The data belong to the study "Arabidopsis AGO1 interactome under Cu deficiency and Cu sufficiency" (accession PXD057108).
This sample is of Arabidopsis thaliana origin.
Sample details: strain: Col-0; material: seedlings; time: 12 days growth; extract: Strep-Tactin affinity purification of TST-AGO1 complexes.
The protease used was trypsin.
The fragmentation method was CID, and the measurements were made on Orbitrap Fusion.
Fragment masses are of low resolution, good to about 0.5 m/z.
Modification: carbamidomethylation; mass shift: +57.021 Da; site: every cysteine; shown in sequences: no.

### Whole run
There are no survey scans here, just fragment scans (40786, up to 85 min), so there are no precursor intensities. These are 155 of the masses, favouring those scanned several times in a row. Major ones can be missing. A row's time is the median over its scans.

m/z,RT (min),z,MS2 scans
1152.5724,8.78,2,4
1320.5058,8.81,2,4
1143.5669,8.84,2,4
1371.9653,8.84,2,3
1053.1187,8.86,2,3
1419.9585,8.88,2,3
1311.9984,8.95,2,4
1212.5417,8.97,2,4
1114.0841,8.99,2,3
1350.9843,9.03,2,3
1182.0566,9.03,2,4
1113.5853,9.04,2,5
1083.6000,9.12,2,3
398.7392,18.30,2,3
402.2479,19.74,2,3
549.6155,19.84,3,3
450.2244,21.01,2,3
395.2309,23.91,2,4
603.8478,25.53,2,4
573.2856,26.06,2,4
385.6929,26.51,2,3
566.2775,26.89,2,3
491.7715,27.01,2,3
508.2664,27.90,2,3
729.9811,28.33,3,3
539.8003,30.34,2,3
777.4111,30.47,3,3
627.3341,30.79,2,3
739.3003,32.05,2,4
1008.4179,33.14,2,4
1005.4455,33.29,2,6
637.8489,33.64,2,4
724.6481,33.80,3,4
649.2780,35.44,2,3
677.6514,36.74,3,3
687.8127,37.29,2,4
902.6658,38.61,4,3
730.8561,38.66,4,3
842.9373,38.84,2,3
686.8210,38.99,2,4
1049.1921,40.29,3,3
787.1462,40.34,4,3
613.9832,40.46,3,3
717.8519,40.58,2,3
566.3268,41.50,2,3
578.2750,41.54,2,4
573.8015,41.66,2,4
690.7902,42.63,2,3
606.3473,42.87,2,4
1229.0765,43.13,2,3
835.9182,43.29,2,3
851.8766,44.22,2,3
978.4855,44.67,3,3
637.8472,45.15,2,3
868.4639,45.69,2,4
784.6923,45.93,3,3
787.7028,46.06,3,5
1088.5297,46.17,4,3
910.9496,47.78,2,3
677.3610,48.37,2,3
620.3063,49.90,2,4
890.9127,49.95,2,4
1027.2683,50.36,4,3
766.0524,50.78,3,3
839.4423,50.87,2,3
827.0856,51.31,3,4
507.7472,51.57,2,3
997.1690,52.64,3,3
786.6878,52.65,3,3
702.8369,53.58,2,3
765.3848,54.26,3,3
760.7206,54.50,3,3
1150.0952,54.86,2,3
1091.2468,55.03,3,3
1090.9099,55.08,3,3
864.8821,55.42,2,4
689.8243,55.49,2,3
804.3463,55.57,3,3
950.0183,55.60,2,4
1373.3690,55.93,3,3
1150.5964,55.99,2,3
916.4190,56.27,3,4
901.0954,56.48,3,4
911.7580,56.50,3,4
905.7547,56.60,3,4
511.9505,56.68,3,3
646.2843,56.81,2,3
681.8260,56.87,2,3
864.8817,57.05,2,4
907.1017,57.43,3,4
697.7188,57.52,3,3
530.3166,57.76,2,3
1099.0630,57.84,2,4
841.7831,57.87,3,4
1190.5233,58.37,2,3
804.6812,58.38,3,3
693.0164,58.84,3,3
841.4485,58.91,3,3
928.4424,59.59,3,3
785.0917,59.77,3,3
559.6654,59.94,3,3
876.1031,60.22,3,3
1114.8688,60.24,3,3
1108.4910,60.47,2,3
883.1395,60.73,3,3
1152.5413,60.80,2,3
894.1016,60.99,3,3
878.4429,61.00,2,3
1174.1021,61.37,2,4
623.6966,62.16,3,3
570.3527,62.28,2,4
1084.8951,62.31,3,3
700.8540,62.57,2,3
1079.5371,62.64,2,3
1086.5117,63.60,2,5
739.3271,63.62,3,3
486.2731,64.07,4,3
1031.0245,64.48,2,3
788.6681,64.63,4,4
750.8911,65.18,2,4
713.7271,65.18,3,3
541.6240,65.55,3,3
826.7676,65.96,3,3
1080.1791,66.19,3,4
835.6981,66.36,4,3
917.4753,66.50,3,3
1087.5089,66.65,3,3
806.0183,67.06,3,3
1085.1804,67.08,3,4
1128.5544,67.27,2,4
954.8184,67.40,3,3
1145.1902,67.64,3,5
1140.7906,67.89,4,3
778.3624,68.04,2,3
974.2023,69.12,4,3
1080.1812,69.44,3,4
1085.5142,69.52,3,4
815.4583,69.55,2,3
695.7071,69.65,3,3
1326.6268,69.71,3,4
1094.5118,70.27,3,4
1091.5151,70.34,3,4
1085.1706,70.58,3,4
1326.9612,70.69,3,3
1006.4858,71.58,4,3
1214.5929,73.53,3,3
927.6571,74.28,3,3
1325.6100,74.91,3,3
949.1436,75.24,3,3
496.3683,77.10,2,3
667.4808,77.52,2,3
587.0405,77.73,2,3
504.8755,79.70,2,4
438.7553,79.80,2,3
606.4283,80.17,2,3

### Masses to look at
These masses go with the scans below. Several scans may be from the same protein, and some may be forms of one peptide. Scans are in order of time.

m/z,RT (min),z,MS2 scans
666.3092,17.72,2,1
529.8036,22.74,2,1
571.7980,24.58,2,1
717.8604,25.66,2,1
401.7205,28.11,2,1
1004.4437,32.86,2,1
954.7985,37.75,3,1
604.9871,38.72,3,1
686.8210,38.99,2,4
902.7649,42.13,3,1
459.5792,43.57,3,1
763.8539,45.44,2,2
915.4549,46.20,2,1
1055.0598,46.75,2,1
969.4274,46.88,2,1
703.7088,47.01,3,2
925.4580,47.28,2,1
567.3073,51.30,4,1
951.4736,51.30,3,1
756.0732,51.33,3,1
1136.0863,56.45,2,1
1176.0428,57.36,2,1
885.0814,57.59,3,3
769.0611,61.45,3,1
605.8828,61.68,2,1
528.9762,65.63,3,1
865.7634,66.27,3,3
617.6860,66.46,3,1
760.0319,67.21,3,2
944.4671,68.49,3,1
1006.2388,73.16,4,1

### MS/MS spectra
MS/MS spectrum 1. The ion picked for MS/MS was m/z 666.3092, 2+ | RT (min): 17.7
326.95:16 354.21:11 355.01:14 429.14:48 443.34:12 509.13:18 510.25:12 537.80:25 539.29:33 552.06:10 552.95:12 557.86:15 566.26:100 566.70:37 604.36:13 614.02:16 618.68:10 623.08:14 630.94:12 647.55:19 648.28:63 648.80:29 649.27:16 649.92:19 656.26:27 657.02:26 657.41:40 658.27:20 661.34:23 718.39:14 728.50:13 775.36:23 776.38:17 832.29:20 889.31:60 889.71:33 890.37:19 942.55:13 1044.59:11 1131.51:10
Interpreted peaks:
b5-H2O 354.21
b6 443.34
y15++ 509.13
y16++ 537.80
b8-H2O 539.29
y17++ 566.26
y8 604.36
y18++ 623.08
precursor-H2O++ 657.41
y9 661.34
y10 718.39
b11 728.50
y11 775.36
y12 832.29
y13 889.31
y17 1131.51
Match: SLGGGAGGGGGGGGSGGGR 99%
From: KH domain-containing protein At4g26480 (At4g26480, Q0WLR1)

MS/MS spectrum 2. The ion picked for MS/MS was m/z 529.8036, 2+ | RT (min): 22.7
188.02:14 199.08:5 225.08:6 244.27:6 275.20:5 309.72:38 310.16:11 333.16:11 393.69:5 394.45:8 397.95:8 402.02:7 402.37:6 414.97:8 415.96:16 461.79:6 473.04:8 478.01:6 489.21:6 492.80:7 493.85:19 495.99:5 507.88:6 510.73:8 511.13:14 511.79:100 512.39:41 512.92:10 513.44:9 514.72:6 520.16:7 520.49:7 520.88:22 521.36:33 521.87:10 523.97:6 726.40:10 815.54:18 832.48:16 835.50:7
Interpreted peaks:
a2 199.08
y5++ 309.72
y3 333.16
precursor-H2O++ 520.88
b6 726.40
y7-NH3 815.54
y7 832.48
Match: IIVDRETGR 80%
From: Glycine-rich RNA-binding protein 5, mitochondrial (RBG5, Q9C909), if the peptide is right

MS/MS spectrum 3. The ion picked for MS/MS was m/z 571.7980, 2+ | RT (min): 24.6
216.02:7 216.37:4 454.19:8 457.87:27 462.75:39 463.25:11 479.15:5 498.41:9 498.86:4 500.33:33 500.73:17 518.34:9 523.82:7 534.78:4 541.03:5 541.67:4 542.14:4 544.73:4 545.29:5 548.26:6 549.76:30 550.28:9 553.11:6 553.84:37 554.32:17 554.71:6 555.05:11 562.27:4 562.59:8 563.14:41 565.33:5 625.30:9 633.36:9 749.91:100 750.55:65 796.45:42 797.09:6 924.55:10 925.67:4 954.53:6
Interpreted peaks:
y8++ 462.75
y9++ 498.41
y5 518.34
precursor-H2O++ 563.14
b5 625.30
y6 633.36
y7 796.45
y8 924.55
y8 iso1 925.67
Match: FAKYDVNTGK 99%
From: Rubredoxin family protein (AN1_LOCUS22495, A0A5S9Y595)

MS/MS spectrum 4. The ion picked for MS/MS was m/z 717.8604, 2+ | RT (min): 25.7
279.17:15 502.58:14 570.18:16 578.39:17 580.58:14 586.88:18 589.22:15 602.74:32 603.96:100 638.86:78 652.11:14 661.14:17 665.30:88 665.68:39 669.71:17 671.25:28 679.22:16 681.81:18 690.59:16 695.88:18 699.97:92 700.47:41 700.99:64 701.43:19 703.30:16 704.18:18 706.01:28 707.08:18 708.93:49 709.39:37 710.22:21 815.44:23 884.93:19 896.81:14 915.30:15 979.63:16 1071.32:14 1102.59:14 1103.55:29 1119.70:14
Interpreted peaks:
y12++ 638.86
precursor-H2O++ 708.93
y7 815.44
b11-H2O 1071.32
y10 1102.59
Match: SASSGDDLNEIKAK 60%
From: Heat shock 70 kDa protein 10, mitochondrial (HSP70-10, Q9LDZ0), if the peptide is right

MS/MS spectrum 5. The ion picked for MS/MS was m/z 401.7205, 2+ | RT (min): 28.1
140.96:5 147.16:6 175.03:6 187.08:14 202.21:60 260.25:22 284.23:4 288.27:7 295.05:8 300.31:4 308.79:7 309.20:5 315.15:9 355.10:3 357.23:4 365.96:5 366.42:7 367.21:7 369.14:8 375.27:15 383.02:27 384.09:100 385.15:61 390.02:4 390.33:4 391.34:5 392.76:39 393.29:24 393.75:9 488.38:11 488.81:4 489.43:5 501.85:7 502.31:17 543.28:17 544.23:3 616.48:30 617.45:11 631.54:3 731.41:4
Interpreted peaks:
y1 147.16
b2 187.08
y2 260.25
y5++ 308.79
b3 315.15
y6++ 366.42
y3 375.27
precursor-H2O++ 392.76
y4 488.38
b5 543.28
b5 iso1 544.23
y5 616.48
y5 iso1 617.45
y6 731.41
Match: ADQIDLK 99%
From: Serine/threonine-protein kinase 52 (CBC2, Q9FGB1) (or a close relative)

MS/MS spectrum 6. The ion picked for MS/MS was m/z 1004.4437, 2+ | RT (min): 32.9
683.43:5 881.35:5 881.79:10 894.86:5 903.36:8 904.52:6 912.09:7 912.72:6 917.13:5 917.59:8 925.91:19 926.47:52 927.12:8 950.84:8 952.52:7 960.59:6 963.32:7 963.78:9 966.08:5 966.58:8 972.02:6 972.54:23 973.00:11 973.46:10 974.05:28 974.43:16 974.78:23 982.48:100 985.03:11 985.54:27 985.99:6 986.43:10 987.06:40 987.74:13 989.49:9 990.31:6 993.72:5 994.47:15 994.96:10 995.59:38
Interpreted peaks:
y8-NH3 881.35
b9 982.48
precursor-H2O++ 995.59
Match: [+42.0106]-M[+15.9949]ADTTGSEMKSGSFMLEK 30%; or [+42.0106]-MADTTGSEM[+15.9949]KSGSFMLEK 20%; or [+42.0106]-MADTTGSEMKSGSFM[+15.9949]LEK 10%
From: GDP-L-fucose synthase (AXX17_At1g18790, A0A178WH23), if the peptide is right

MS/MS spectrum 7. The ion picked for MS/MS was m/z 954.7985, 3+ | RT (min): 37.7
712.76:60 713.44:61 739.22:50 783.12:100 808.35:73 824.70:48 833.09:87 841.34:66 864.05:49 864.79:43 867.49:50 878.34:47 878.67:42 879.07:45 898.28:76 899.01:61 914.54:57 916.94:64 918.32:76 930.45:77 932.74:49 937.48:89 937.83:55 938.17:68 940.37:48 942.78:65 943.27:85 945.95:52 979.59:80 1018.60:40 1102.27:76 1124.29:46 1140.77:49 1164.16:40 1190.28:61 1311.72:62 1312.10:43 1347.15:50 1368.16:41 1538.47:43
Interpreted peaks:
y13++ 712.76
y8 878.34
b17++ 942.78
y9 979.59
y19++ 1018.60
y14 1538.47
Match: KLDEVELNGNIVDDSNQTSDSSQAKR 60%
From: Putative DNA-directed RNA polymerase (T5L19.200, Q9T0G5), if the peptide is right

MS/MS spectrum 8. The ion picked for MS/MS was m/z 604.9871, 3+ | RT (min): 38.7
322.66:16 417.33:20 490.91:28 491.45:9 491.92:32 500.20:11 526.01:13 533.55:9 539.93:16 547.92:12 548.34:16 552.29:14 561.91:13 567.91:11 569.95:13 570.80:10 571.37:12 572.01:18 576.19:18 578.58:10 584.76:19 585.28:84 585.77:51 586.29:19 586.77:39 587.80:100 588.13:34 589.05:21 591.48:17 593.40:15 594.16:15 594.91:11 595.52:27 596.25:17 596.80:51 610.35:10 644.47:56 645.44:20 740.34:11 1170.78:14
Interpreted peaks: no assignments
Match: unknown

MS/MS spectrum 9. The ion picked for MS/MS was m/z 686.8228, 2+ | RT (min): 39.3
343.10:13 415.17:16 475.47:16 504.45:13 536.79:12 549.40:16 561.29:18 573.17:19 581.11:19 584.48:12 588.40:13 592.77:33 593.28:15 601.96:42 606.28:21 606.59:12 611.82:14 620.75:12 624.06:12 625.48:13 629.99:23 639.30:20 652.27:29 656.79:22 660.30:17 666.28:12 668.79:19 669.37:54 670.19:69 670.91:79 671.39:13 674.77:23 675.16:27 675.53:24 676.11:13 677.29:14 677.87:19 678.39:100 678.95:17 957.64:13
Interpreted peaks:
y4 504.45
y9++ 549.40
y5 561.29
y10++ 592.77
precursor-H2O++ 677.87
Match: GMSPYYIGNTNR 90%
From: RRM domain-containing protein (C24_LOCUS11950, A0A5S9XA36)

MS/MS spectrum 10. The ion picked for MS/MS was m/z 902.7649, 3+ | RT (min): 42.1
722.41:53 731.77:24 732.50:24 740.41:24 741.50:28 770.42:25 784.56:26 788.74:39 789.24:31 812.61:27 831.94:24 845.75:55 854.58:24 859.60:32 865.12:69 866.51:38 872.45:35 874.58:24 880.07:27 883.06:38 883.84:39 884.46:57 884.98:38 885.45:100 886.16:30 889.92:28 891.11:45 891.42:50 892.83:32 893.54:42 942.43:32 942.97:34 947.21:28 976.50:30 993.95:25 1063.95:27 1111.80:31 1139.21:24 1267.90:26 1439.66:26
Interpreted peaks:
y7 722.41
y14-H2O++ 732.50
y14++ 741.50
b15-H2O++ 812.61
y17-H2O++ 874.58
y17++ 883.84
b17++ 942.43
b13 1439.66
Match: KLDEVELNGNIVDDSNQTSDSSQAK 90%
From: Putative DNA-directed RNA polymerase (T5L19.200, Q9T0G5)

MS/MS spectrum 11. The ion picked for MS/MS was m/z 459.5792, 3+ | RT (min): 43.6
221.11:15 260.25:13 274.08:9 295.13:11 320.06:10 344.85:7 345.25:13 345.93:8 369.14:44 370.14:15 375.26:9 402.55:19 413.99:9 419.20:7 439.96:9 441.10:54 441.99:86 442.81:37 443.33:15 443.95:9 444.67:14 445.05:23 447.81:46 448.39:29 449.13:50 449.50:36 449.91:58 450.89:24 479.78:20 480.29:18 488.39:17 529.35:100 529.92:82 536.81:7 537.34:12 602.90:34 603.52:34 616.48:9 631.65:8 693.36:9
Relative to scan 5, the neutral mass is about 574.29 Da heavier. Recurring here: scan 5's y2, y3, y4 and y5.
Interpreted peaks:
y2 260.25
b3 320.06
y3 375.26
y10+++ 402.55
b4 419.20
y8++ 479.78
y4 488.39
y9++ 529.35
y10++ 602.90
y5 616.48
y11++ 631.65
Match: DGFVRADQIDLK 99%
From: Serine/threonine-protein kinase 52 (CBC2, Q9FGB1)

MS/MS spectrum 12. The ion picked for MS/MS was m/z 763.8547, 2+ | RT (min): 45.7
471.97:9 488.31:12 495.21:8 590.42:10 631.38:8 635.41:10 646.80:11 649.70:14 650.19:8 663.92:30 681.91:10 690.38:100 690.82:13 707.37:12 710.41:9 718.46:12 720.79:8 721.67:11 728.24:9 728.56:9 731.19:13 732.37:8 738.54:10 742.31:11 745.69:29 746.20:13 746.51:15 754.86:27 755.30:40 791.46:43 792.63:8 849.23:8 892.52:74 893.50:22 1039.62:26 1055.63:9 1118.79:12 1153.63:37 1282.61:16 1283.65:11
Interpreted peaks:
b4 488.31
b5 635.41
y12++ 690.38
b6-H2O 718.46
precursor-H2O++ 755.30
y7 791.46
y7 iso1 792.63
y8 892.52
y8 iso1 893.50
y9 1039.62
y10 1153.63
y11 1282.61
y11 iso1 1283.65
Match: FPENFTGCQDLAK 99%
From: Photosystem I reaction center subunit N, chloroplastic (PSAN, P49107)

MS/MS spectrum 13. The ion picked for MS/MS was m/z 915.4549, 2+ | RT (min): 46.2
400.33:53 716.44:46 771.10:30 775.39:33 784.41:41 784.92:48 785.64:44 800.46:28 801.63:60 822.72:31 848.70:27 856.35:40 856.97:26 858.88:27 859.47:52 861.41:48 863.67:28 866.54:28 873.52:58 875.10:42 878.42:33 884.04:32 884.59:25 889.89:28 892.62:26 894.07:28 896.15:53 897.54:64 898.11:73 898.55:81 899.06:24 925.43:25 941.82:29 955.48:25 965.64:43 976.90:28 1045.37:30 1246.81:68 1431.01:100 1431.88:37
Interpreted peaks:
b3 400.33
y8 878.42
y9 965.64
y12 1246.81
y14 1431.01
y14 iso1 1431.88
Match: FDHPSPLASGGIFQNSR 90%
From: KH domain-containing protein At4g26480 (At4g26480, Q0WLR1)

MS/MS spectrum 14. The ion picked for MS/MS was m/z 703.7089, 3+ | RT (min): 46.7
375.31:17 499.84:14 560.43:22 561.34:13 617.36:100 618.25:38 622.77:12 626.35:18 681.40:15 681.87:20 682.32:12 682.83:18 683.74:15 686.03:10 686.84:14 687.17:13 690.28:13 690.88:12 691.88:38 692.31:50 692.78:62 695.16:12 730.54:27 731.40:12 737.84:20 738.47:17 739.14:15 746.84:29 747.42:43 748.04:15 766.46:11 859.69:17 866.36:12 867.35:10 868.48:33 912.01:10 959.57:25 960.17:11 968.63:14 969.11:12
Interpreted peaks:
y3 375.31
y5 560.43
y6 617.36
y6 iso1 618.25
b13++ 626.35
b14-H2O++ 681.40
y7 730.54
y7 iso1 731.40
b16-H2O++ 766.46
y9 959.57
Match: ASAEHALSVLNGTQLGGQSIR 90%
From: Polyadenylate-binding protein RBP45A (RBP45A, Q9FPJ8)

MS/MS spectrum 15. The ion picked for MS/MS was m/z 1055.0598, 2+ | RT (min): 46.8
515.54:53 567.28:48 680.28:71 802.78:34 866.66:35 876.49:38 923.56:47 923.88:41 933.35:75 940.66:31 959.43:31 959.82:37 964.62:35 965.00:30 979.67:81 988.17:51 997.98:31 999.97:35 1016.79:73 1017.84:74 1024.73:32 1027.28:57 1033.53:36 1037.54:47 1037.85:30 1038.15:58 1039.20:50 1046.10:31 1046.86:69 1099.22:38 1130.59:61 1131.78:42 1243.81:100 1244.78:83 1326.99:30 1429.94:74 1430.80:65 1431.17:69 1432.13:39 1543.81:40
Interpreted peaks:
b6 567.28
b7 680.28
b9 866.66
y18++ 940.66
y9 959.82
b10 979.67
y10 1016.79
precursor-H2O++ 1046.10
y11 1130.59
y11 iso1 1131.78
y12 1243.81
y12 iso1 1244.78
y14 1429.94
y14 iso1 1430.80
Match: ASAEHALSVLNGTQLGGQSIR 90%
From: Polyadenylate-binding protein RBP45A (RBP45A, Q9FPJ8)

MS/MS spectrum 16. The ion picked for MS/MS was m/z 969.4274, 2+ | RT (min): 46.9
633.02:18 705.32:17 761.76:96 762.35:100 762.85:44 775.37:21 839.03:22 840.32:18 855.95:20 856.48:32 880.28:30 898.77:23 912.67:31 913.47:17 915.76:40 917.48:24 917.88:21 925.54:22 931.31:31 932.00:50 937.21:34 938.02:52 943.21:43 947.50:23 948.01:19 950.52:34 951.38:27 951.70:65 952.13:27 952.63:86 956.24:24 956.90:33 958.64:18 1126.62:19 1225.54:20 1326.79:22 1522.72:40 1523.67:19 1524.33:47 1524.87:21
Interpreted peaks:
y12++ 761.76
y15++ 912.67
b11 1126.62
y12 1522.72
y12 iso1 1523.67
Match: GGGMIPNDQQQGCLCFR 60%
From: Serine/threonine-protein kinase 52 (CBC2, Q9FGB1), if the peptide is right

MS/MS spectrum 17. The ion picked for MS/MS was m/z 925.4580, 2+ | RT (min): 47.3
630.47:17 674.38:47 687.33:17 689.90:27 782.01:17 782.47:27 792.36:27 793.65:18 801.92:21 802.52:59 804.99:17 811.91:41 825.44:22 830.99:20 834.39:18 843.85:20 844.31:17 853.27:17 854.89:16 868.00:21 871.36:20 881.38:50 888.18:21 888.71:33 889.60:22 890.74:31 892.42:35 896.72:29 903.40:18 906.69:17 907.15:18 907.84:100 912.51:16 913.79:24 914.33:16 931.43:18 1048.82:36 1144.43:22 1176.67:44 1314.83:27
Interpreted peaks:
y7 674.38
y15++ 782.01
y8 802.52
b9-H2O 931.43
b10 1048.82
b11 1176.67
y13 1314.83
Match: SSIFTGDQIVQGPGNSSR 60%
From: ENHANCER OF AG-4 protein 2 (HUA2, Q9XER9), if the peptide is right

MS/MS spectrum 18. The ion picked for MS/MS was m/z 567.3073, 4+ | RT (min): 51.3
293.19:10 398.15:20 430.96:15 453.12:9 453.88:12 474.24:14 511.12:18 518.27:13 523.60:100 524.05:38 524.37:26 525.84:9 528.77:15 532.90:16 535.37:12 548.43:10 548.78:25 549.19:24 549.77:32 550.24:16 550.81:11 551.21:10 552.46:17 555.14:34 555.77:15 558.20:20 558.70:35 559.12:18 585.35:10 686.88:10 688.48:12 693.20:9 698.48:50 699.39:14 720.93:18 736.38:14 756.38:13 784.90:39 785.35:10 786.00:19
Interpreted peaks:
b5++ 293.19
y13+++ 523.60
b5 585.35
y11++ 686.88
b6 698.48
y12++ 736.38
b13++ 756.38
y13++ 784.90
Match: TIRVDIPVDKYPNYNFVGR 90%
From: KH domain-containing protein At4g26480 (At4g26480, Q0WLR1)

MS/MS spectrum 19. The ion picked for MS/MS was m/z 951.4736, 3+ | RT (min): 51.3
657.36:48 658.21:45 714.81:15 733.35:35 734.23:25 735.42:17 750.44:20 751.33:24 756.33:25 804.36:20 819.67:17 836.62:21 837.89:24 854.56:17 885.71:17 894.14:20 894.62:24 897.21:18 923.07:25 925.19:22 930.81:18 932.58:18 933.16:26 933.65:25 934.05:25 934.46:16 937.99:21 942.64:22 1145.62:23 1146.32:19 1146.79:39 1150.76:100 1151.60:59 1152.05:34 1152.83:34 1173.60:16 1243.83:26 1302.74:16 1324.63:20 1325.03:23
Interpreted peaks:
y12 1145.62
b11 1173.60
y14-NH3 1302.74
b28++ 1325.03
Match: KDEEDTTAVAIGGSASSSPVTLNGGGFVGK isolated at M+1 60%
From: Serine/threonine-protein kinase 52 (CBC2, Q9FGB1), if the peptide is right

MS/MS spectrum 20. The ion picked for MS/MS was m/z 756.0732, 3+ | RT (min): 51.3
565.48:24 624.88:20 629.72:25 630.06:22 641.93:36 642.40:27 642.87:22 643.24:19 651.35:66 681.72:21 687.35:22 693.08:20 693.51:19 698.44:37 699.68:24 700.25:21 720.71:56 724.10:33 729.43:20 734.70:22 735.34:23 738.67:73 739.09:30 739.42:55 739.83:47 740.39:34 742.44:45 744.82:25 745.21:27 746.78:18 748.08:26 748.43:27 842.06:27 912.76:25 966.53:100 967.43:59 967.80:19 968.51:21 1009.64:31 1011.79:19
Interpreted peaks:
y9++ 565.48
y10++ 629.72
b11++ 651.35
b6 698.44
y8 966.53
y8 iso1 967.43
b9 1009.64
Match: TIRVDIPVDKYPNYNFVGR 90%
From: KH domain-containing protein At4g26480 (At4g26480, Q0WLR1)

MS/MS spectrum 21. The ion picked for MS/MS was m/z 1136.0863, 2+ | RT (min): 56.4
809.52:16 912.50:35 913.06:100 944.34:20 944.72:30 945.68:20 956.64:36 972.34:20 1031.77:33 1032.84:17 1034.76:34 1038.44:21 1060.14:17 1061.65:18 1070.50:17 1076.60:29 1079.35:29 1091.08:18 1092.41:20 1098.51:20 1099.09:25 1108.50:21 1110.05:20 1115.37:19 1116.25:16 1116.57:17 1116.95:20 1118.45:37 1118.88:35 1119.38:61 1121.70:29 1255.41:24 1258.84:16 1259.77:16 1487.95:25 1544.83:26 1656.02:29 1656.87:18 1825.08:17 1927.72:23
Interpreted peaks:
b9-H2O 809.52
y18++ 912.50
y10 944.72
y10 iso1 945.68
y11 1031.77
y11 iso1 1032.84
y13 1258.84
y16 1656.02
y16 iso1 1656.87
Match: SVSSSPAPNWLNSPGSSSGLIVK 90%
From: KH domain-containing protein At4g26480 (At4g26480, Q0WLR1)

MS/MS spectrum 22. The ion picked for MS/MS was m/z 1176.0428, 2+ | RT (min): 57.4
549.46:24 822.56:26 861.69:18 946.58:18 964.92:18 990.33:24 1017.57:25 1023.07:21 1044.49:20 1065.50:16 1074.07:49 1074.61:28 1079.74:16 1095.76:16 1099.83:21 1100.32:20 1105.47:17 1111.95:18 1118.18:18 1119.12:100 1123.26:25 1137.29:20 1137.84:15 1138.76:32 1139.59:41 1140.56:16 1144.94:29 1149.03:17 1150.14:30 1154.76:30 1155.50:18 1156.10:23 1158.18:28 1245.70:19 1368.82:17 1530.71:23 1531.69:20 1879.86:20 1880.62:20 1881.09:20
Interpreted peaks:
y5 549.46
y20++ 990.33
y9 1017.57
y22++ 1074.07
y12 1245.70
y16 1530.71
y16 iso1 1531.69
y19 1879.86
Match: FGPAVGYEGGNGGGNSSFFSSVTR 90%
From: RRM domain-containing protein (C24_LOCUS11950, A0A5S9XA36)

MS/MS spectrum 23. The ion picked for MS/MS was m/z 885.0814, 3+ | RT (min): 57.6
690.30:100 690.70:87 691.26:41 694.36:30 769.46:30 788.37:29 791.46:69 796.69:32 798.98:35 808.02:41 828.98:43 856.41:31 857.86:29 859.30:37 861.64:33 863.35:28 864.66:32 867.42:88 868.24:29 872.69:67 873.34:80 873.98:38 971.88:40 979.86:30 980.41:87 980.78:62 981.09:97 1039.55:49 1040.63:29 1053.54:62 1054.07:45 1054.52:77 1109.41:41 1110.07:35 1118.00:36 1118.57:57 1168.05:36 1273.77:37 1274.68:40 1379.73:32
Interpreted peaks:
y12++ 690.30
b6 694.36
y7 791.46
y17++ 979.86
y9 1039.55
y9 iso1 1040.63
y18++ 1053.54
y19++ 1118.00
b11 1273.77
y12 1379.73
Match: AFTVQFGSCKFPENFTGCQDLAK isolated at M+1 60%; or AFTVQFGSCKFPEN[+0.9840]FTGCQDLAK 15%; or AFTVQ[+0.9840]FGSCKFPENFTGCQDLAK 10%
From: Photosystem I reaction center subunit N, chloroplastic (PSAN, P49107), if the peptide is right

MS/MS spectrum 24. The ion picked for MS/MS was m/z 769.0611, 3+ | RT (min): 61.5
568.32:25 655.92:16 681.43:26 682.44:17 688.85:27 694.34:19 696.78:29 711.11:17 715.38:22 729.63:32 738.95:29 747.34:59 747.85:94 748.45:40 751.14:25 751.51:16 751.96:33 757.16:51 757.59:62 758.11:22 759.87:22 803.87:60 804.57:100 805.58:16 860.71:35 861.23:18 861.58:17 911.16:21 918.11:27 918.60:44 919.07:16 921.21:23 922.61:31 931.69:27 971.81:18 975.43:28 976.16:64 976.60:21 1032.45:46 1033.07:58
Interpreted peaks:
b6-H2O 681.43
y11++ 696.78
y12++ 747.85
y13++ or b14++ 803.87
y14++ 860.71
y15++ 918.11
y16++ 975.43
y17++ 1032.45
Match: EILDDLLTPVEETHDFYKK 90%
From: KH domain-containing protein At4g26480 (At4g26480, Q0WLR1)

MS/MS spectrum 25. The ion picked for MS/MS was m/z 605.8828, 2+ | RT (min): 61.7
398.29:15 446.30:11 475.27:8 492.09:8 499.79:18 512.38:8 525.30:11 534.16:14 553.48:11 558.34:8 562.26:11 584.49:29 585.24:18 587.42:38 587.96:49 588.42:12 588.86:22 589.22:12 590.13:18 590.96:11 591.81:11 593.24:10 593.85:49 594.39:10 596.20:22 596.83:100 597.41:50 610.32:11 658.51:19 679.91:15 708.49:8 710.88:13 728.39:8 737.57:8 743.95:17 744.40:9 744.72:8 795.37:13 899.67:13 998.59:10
Interpreted peaks:
b5 553.48
y5 587.42
precursor-H2O++ 596.83
y6 658.51
b7 737.57
y8 899.67
y9 998.59
Match: IVVQLALDLAR 98%
From: Serine/threonine-protein kinase 52 (CBC2, Q9FGB1)

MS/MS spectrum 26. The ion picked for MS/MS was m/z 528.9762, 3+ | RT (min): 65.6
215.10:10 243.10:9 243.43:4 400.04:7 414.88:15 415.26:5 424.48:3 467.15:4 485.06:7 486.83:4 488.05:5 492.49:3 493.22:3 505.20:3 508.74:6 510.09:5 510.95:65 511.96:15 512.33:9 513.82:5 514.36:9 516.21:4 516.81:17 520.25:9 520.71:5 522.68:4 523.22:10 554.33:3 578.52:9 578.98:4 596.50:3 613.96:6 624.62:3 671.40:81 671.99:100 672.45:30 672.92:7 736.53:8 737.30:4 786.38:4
Interpreted peaks:
a2 or b3++ 215.10
b2 243.10
y7++ 400.04
y9++ 513.82
y10++ 578.52
y5-H2O 596.50
b5 or y11++ 671.40
b6 786.38
Match: LEWEIDPSKLIIK isolated at M+1 95%
From: Serine/threonine-protein kinase 52 (CBC2, Q9FGB1)

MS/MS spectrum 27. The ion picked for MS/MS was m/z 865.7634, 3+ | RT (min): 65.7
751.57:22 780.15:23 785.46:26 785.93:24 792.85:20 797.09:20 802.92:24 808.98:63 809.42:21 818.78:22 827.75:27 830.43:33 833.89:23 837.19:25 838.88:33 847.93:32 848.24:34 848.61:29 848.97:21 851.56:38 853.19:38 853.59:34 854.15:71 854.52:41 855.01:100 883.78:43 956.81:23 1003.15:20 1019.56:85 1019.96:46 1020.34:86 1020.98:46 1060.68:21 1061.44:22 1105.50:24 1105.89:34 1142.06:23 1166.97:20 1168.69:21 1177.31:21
Interpreted peaks:
y24+++ 808.98
b18++ 851.56
y16++ 854.15
y19++ 1019.56
y21++ 1105.50
y23++ 1177.31
Match: GLAGSGNPAYPGGPFFNPLGFGKDEK isolated at M+1 40%
From: Photosystem I chlorophyll a/b-binding protein 3-1, chloroplastic (LHCA3, Q9SY97), if the peptide is right

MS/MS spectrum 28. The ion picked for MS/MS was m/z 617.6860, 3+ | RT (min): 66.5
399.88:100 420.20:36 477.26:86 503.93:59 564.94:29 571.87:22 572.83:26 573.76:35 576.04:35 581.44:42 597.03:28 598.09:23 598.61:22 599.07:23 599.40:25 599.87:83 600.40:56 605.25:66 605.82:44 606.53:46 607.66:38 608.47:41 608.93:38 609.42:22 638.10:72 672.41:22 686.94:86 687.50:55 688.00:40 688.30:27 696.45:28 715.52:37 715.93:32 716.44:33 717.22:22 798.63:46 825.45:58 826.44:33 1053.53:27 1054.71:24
Interpreted peaks:
y7++ 399.88
b9++ 576.04
b5 696.45
y7 798.63
b6 825.45
b6 iso1 826.44
b8 1053.53
Match: [-17.0265]-QRLEWEIDPSKLIIK 90%
From: Serine/threonine-protein kinase 52 (CBC2, Q9FGB1)

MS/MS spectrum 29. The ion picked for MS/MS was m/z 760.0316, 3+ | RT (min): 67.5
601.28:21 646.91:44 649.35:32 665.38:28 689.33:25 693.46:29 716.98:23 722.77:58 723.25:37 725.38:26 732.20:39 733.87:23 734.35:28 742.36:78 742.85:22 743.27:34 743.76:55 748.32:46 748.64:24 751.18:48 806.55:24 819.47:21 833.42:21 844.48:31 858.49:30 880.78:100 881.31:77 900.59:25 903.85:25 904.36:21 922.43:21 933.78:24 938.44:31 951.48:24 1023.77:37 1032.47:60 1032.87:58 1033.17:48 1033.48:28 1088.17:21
Interpreted peaks: no assignments
Match: no reliable match

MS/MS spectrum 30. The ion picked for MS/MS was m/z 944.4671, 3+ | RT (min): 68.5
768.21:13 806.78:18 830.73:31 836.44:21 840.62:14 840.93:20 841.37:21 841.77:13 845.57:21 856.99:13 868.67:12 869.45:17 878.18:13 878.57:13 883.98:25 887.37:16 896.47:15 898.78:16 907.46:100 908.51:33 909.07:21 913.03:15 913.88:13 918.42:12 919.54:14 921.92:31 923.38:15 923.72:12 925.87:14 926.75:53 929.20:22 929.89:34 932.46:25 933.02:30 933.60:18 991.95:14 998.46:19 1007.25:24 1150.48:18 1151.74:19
Interpreted peaks:
y7 836.44
b16++ 840.93
b17++ 869.45
y8 907.46
y8 iso1 908.51
b18++ 913.03
y17++ 929.89
y11 1150.48
Match: DSEADPSSALRPVEIIGSVACIESAEK isolated at M+1 25%
From: Putative DNA-directed RNA polymerase (T5L19.200, Q9T0G5), if the peptide is right

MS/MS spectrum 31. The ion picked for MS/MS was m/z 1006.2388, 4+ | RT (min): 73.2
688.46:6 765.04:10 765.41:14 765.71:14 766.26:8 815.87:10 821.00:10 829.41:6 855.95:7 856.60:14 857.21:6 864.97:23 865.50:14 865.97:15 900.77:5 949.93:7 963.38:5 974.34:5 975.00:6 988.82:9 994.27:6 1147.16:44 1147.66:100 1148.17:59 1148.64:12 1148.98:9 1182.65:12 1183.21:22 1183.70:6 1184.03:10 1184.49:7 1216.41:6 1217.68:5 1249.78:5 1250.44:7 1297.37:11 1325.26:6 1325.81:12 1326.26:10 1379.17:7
Interpreted peaks:
y20+++ 765.41
b15++ 829.41
b16++ or y23+++ 864.97
y20++ 1147.16
y21++ 1182.65
y24++ 1325.26
Match: FQTEGPDHTIFVGDLAPEVTDYMLSDTFKNVYGSVK isolated at M+1 50%
From: Polyadenylate-binding protein RBP45A (RBP45A, Q9FPJ8), if the peptide is right

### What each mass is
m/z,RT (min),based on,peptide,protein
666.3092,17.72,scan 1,SLGGGAGGGGGGGGSGGGR,At4g26480
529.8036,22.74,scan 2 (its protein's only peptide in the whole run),IIVDRETGR (uncertain),"RBG5, if the peptide is right (rests on one peptide)"
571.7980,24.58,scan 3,FAKYDVNTGK,Rubredoxin family protein (A0A5S9Y595)
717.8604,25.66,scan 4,SASSGDDLNEIKAK (uncertain),"HSP70-10, if the peptide is right"
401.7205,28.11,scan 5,ADQIDLK,CBC2 (or a close relative)
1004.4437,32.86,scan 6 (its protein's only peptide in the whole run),[+42.0106]-M[+15.9949]ADTTGSEMKSGSFMLEK (only a guess),"GDP-L-fucose synthase (A0A178WH23), if the peptide is right (rests on one peptide)"
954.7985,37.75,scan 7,KLDEVELNGNIVDDSNQTSDSSQAKR (uncertain),"T5L19.200, if the peptide is right"
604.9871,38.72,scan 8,unknown,-
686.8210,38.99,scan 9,GMSPYYIGNTNR,RRM domain-containing protein (A0A5S9XA36)
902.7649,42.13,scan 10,KLDEVELNGNIVDDSNQTSDSSQAK,T5L19.200
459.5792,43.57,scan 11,DGFVRADQIDLK,CBC2
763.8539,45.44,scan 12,FPENFTGCQDLAK,PSAN
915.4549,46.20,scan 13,FDHPSPLASGGIFQNSR,At4g26480
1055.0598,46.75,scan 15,ASAEHALSVLNGTQLGGQSIR,RBP45A
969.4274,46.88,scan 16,GGGMIPNDQQQGCLCFR (uncertain),"CBC2, if the peptide is right"
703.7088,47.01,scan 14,ASAEHALSVLNGTQLGGQSIR,RBP45A
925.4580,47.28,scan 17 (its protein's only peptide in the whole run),SSIFTGDQIVQGPGNSSR (uncertain),"HUA2, if the peptide is right (rests on one peptide)"
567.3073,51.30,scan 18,TIRVDIPVDKYPNYNFVGR,At4g26480
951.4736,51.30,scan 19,KDEEDTTAVAIGGSASSSPVTLNGGGFVGK isolated at M+1 (uncertain),"CBC2, if the peptide is right"
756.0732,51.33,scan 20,TIRVDIPVDKYPNYNFVGR,At4g26480
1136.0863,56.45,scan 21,SVSSSPAPNWLNSPGSSSGLIVK,At4g26480
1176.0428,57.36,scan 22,FGPAVGYEGGNGGGNSSFFSSVTR,RRM domain-containing protein (A0A5S9XA36)
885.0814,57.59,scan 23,AFTVQFGSCKFPENFTGCQDLAK isolated at M+1 (uncertain),"PSAN, if the peptide is right"
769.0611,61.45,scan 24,EILDDLLTPVEETHDFYKK,At4g26480
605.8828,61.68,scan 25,IVVQLALDLAR,CBC2
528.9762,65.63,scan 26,LEWEIDPSKLIIK isolated at M+1,CBC2
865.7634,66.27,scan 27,GLAGSGNPAYPGGPFFNPLGFGKDEK isolated at M+1 (only a guess),"LHCA3, if the peptide is right"
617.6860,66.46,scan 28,[-17.0265]-QRLEWEIDPSKLIIK,CBC2
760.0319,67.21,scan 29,unknown,-
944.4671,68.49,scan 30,DSEADPSSALRPVEIIGSVACIESAEK isolated at M+1 (only a guess),"T5L19.200, if the peptide is right"
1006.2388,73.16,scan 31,FQTEGPDHTIFVGDLAPEVTDYMLSDTFKNVYGSVK isolated at M+1 (uncertain),"RBP45A, if the peptide is right"

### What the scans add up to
- Scans 1, 13, 18, 20, 21 and 24: 5 peptides of KH domain-containing protein At4g26480 (At4g26480, Q0WLR1). These scans cover residues 6-24, 106-122, 137-159, 161-179 and 251-269 of its 308 residues.
- Scans 5, 11, 25, 26 and 28: 5 peptides of Serine/threonine-protein kinase 52 (CBC2, Q9FGB1). These scans cover residues 6-17, 71-85 and 203-213 of its 385 residues. 1 of the peptides could also come from a close relative. Scans 16 and 19 may belong here too.
- Scans 9 and 22: 2 peptides of RRM domain-containing protein (C24_LOCUS11950, A0A5S9XA36). These scans cover residues 281-316 of its 521 residues.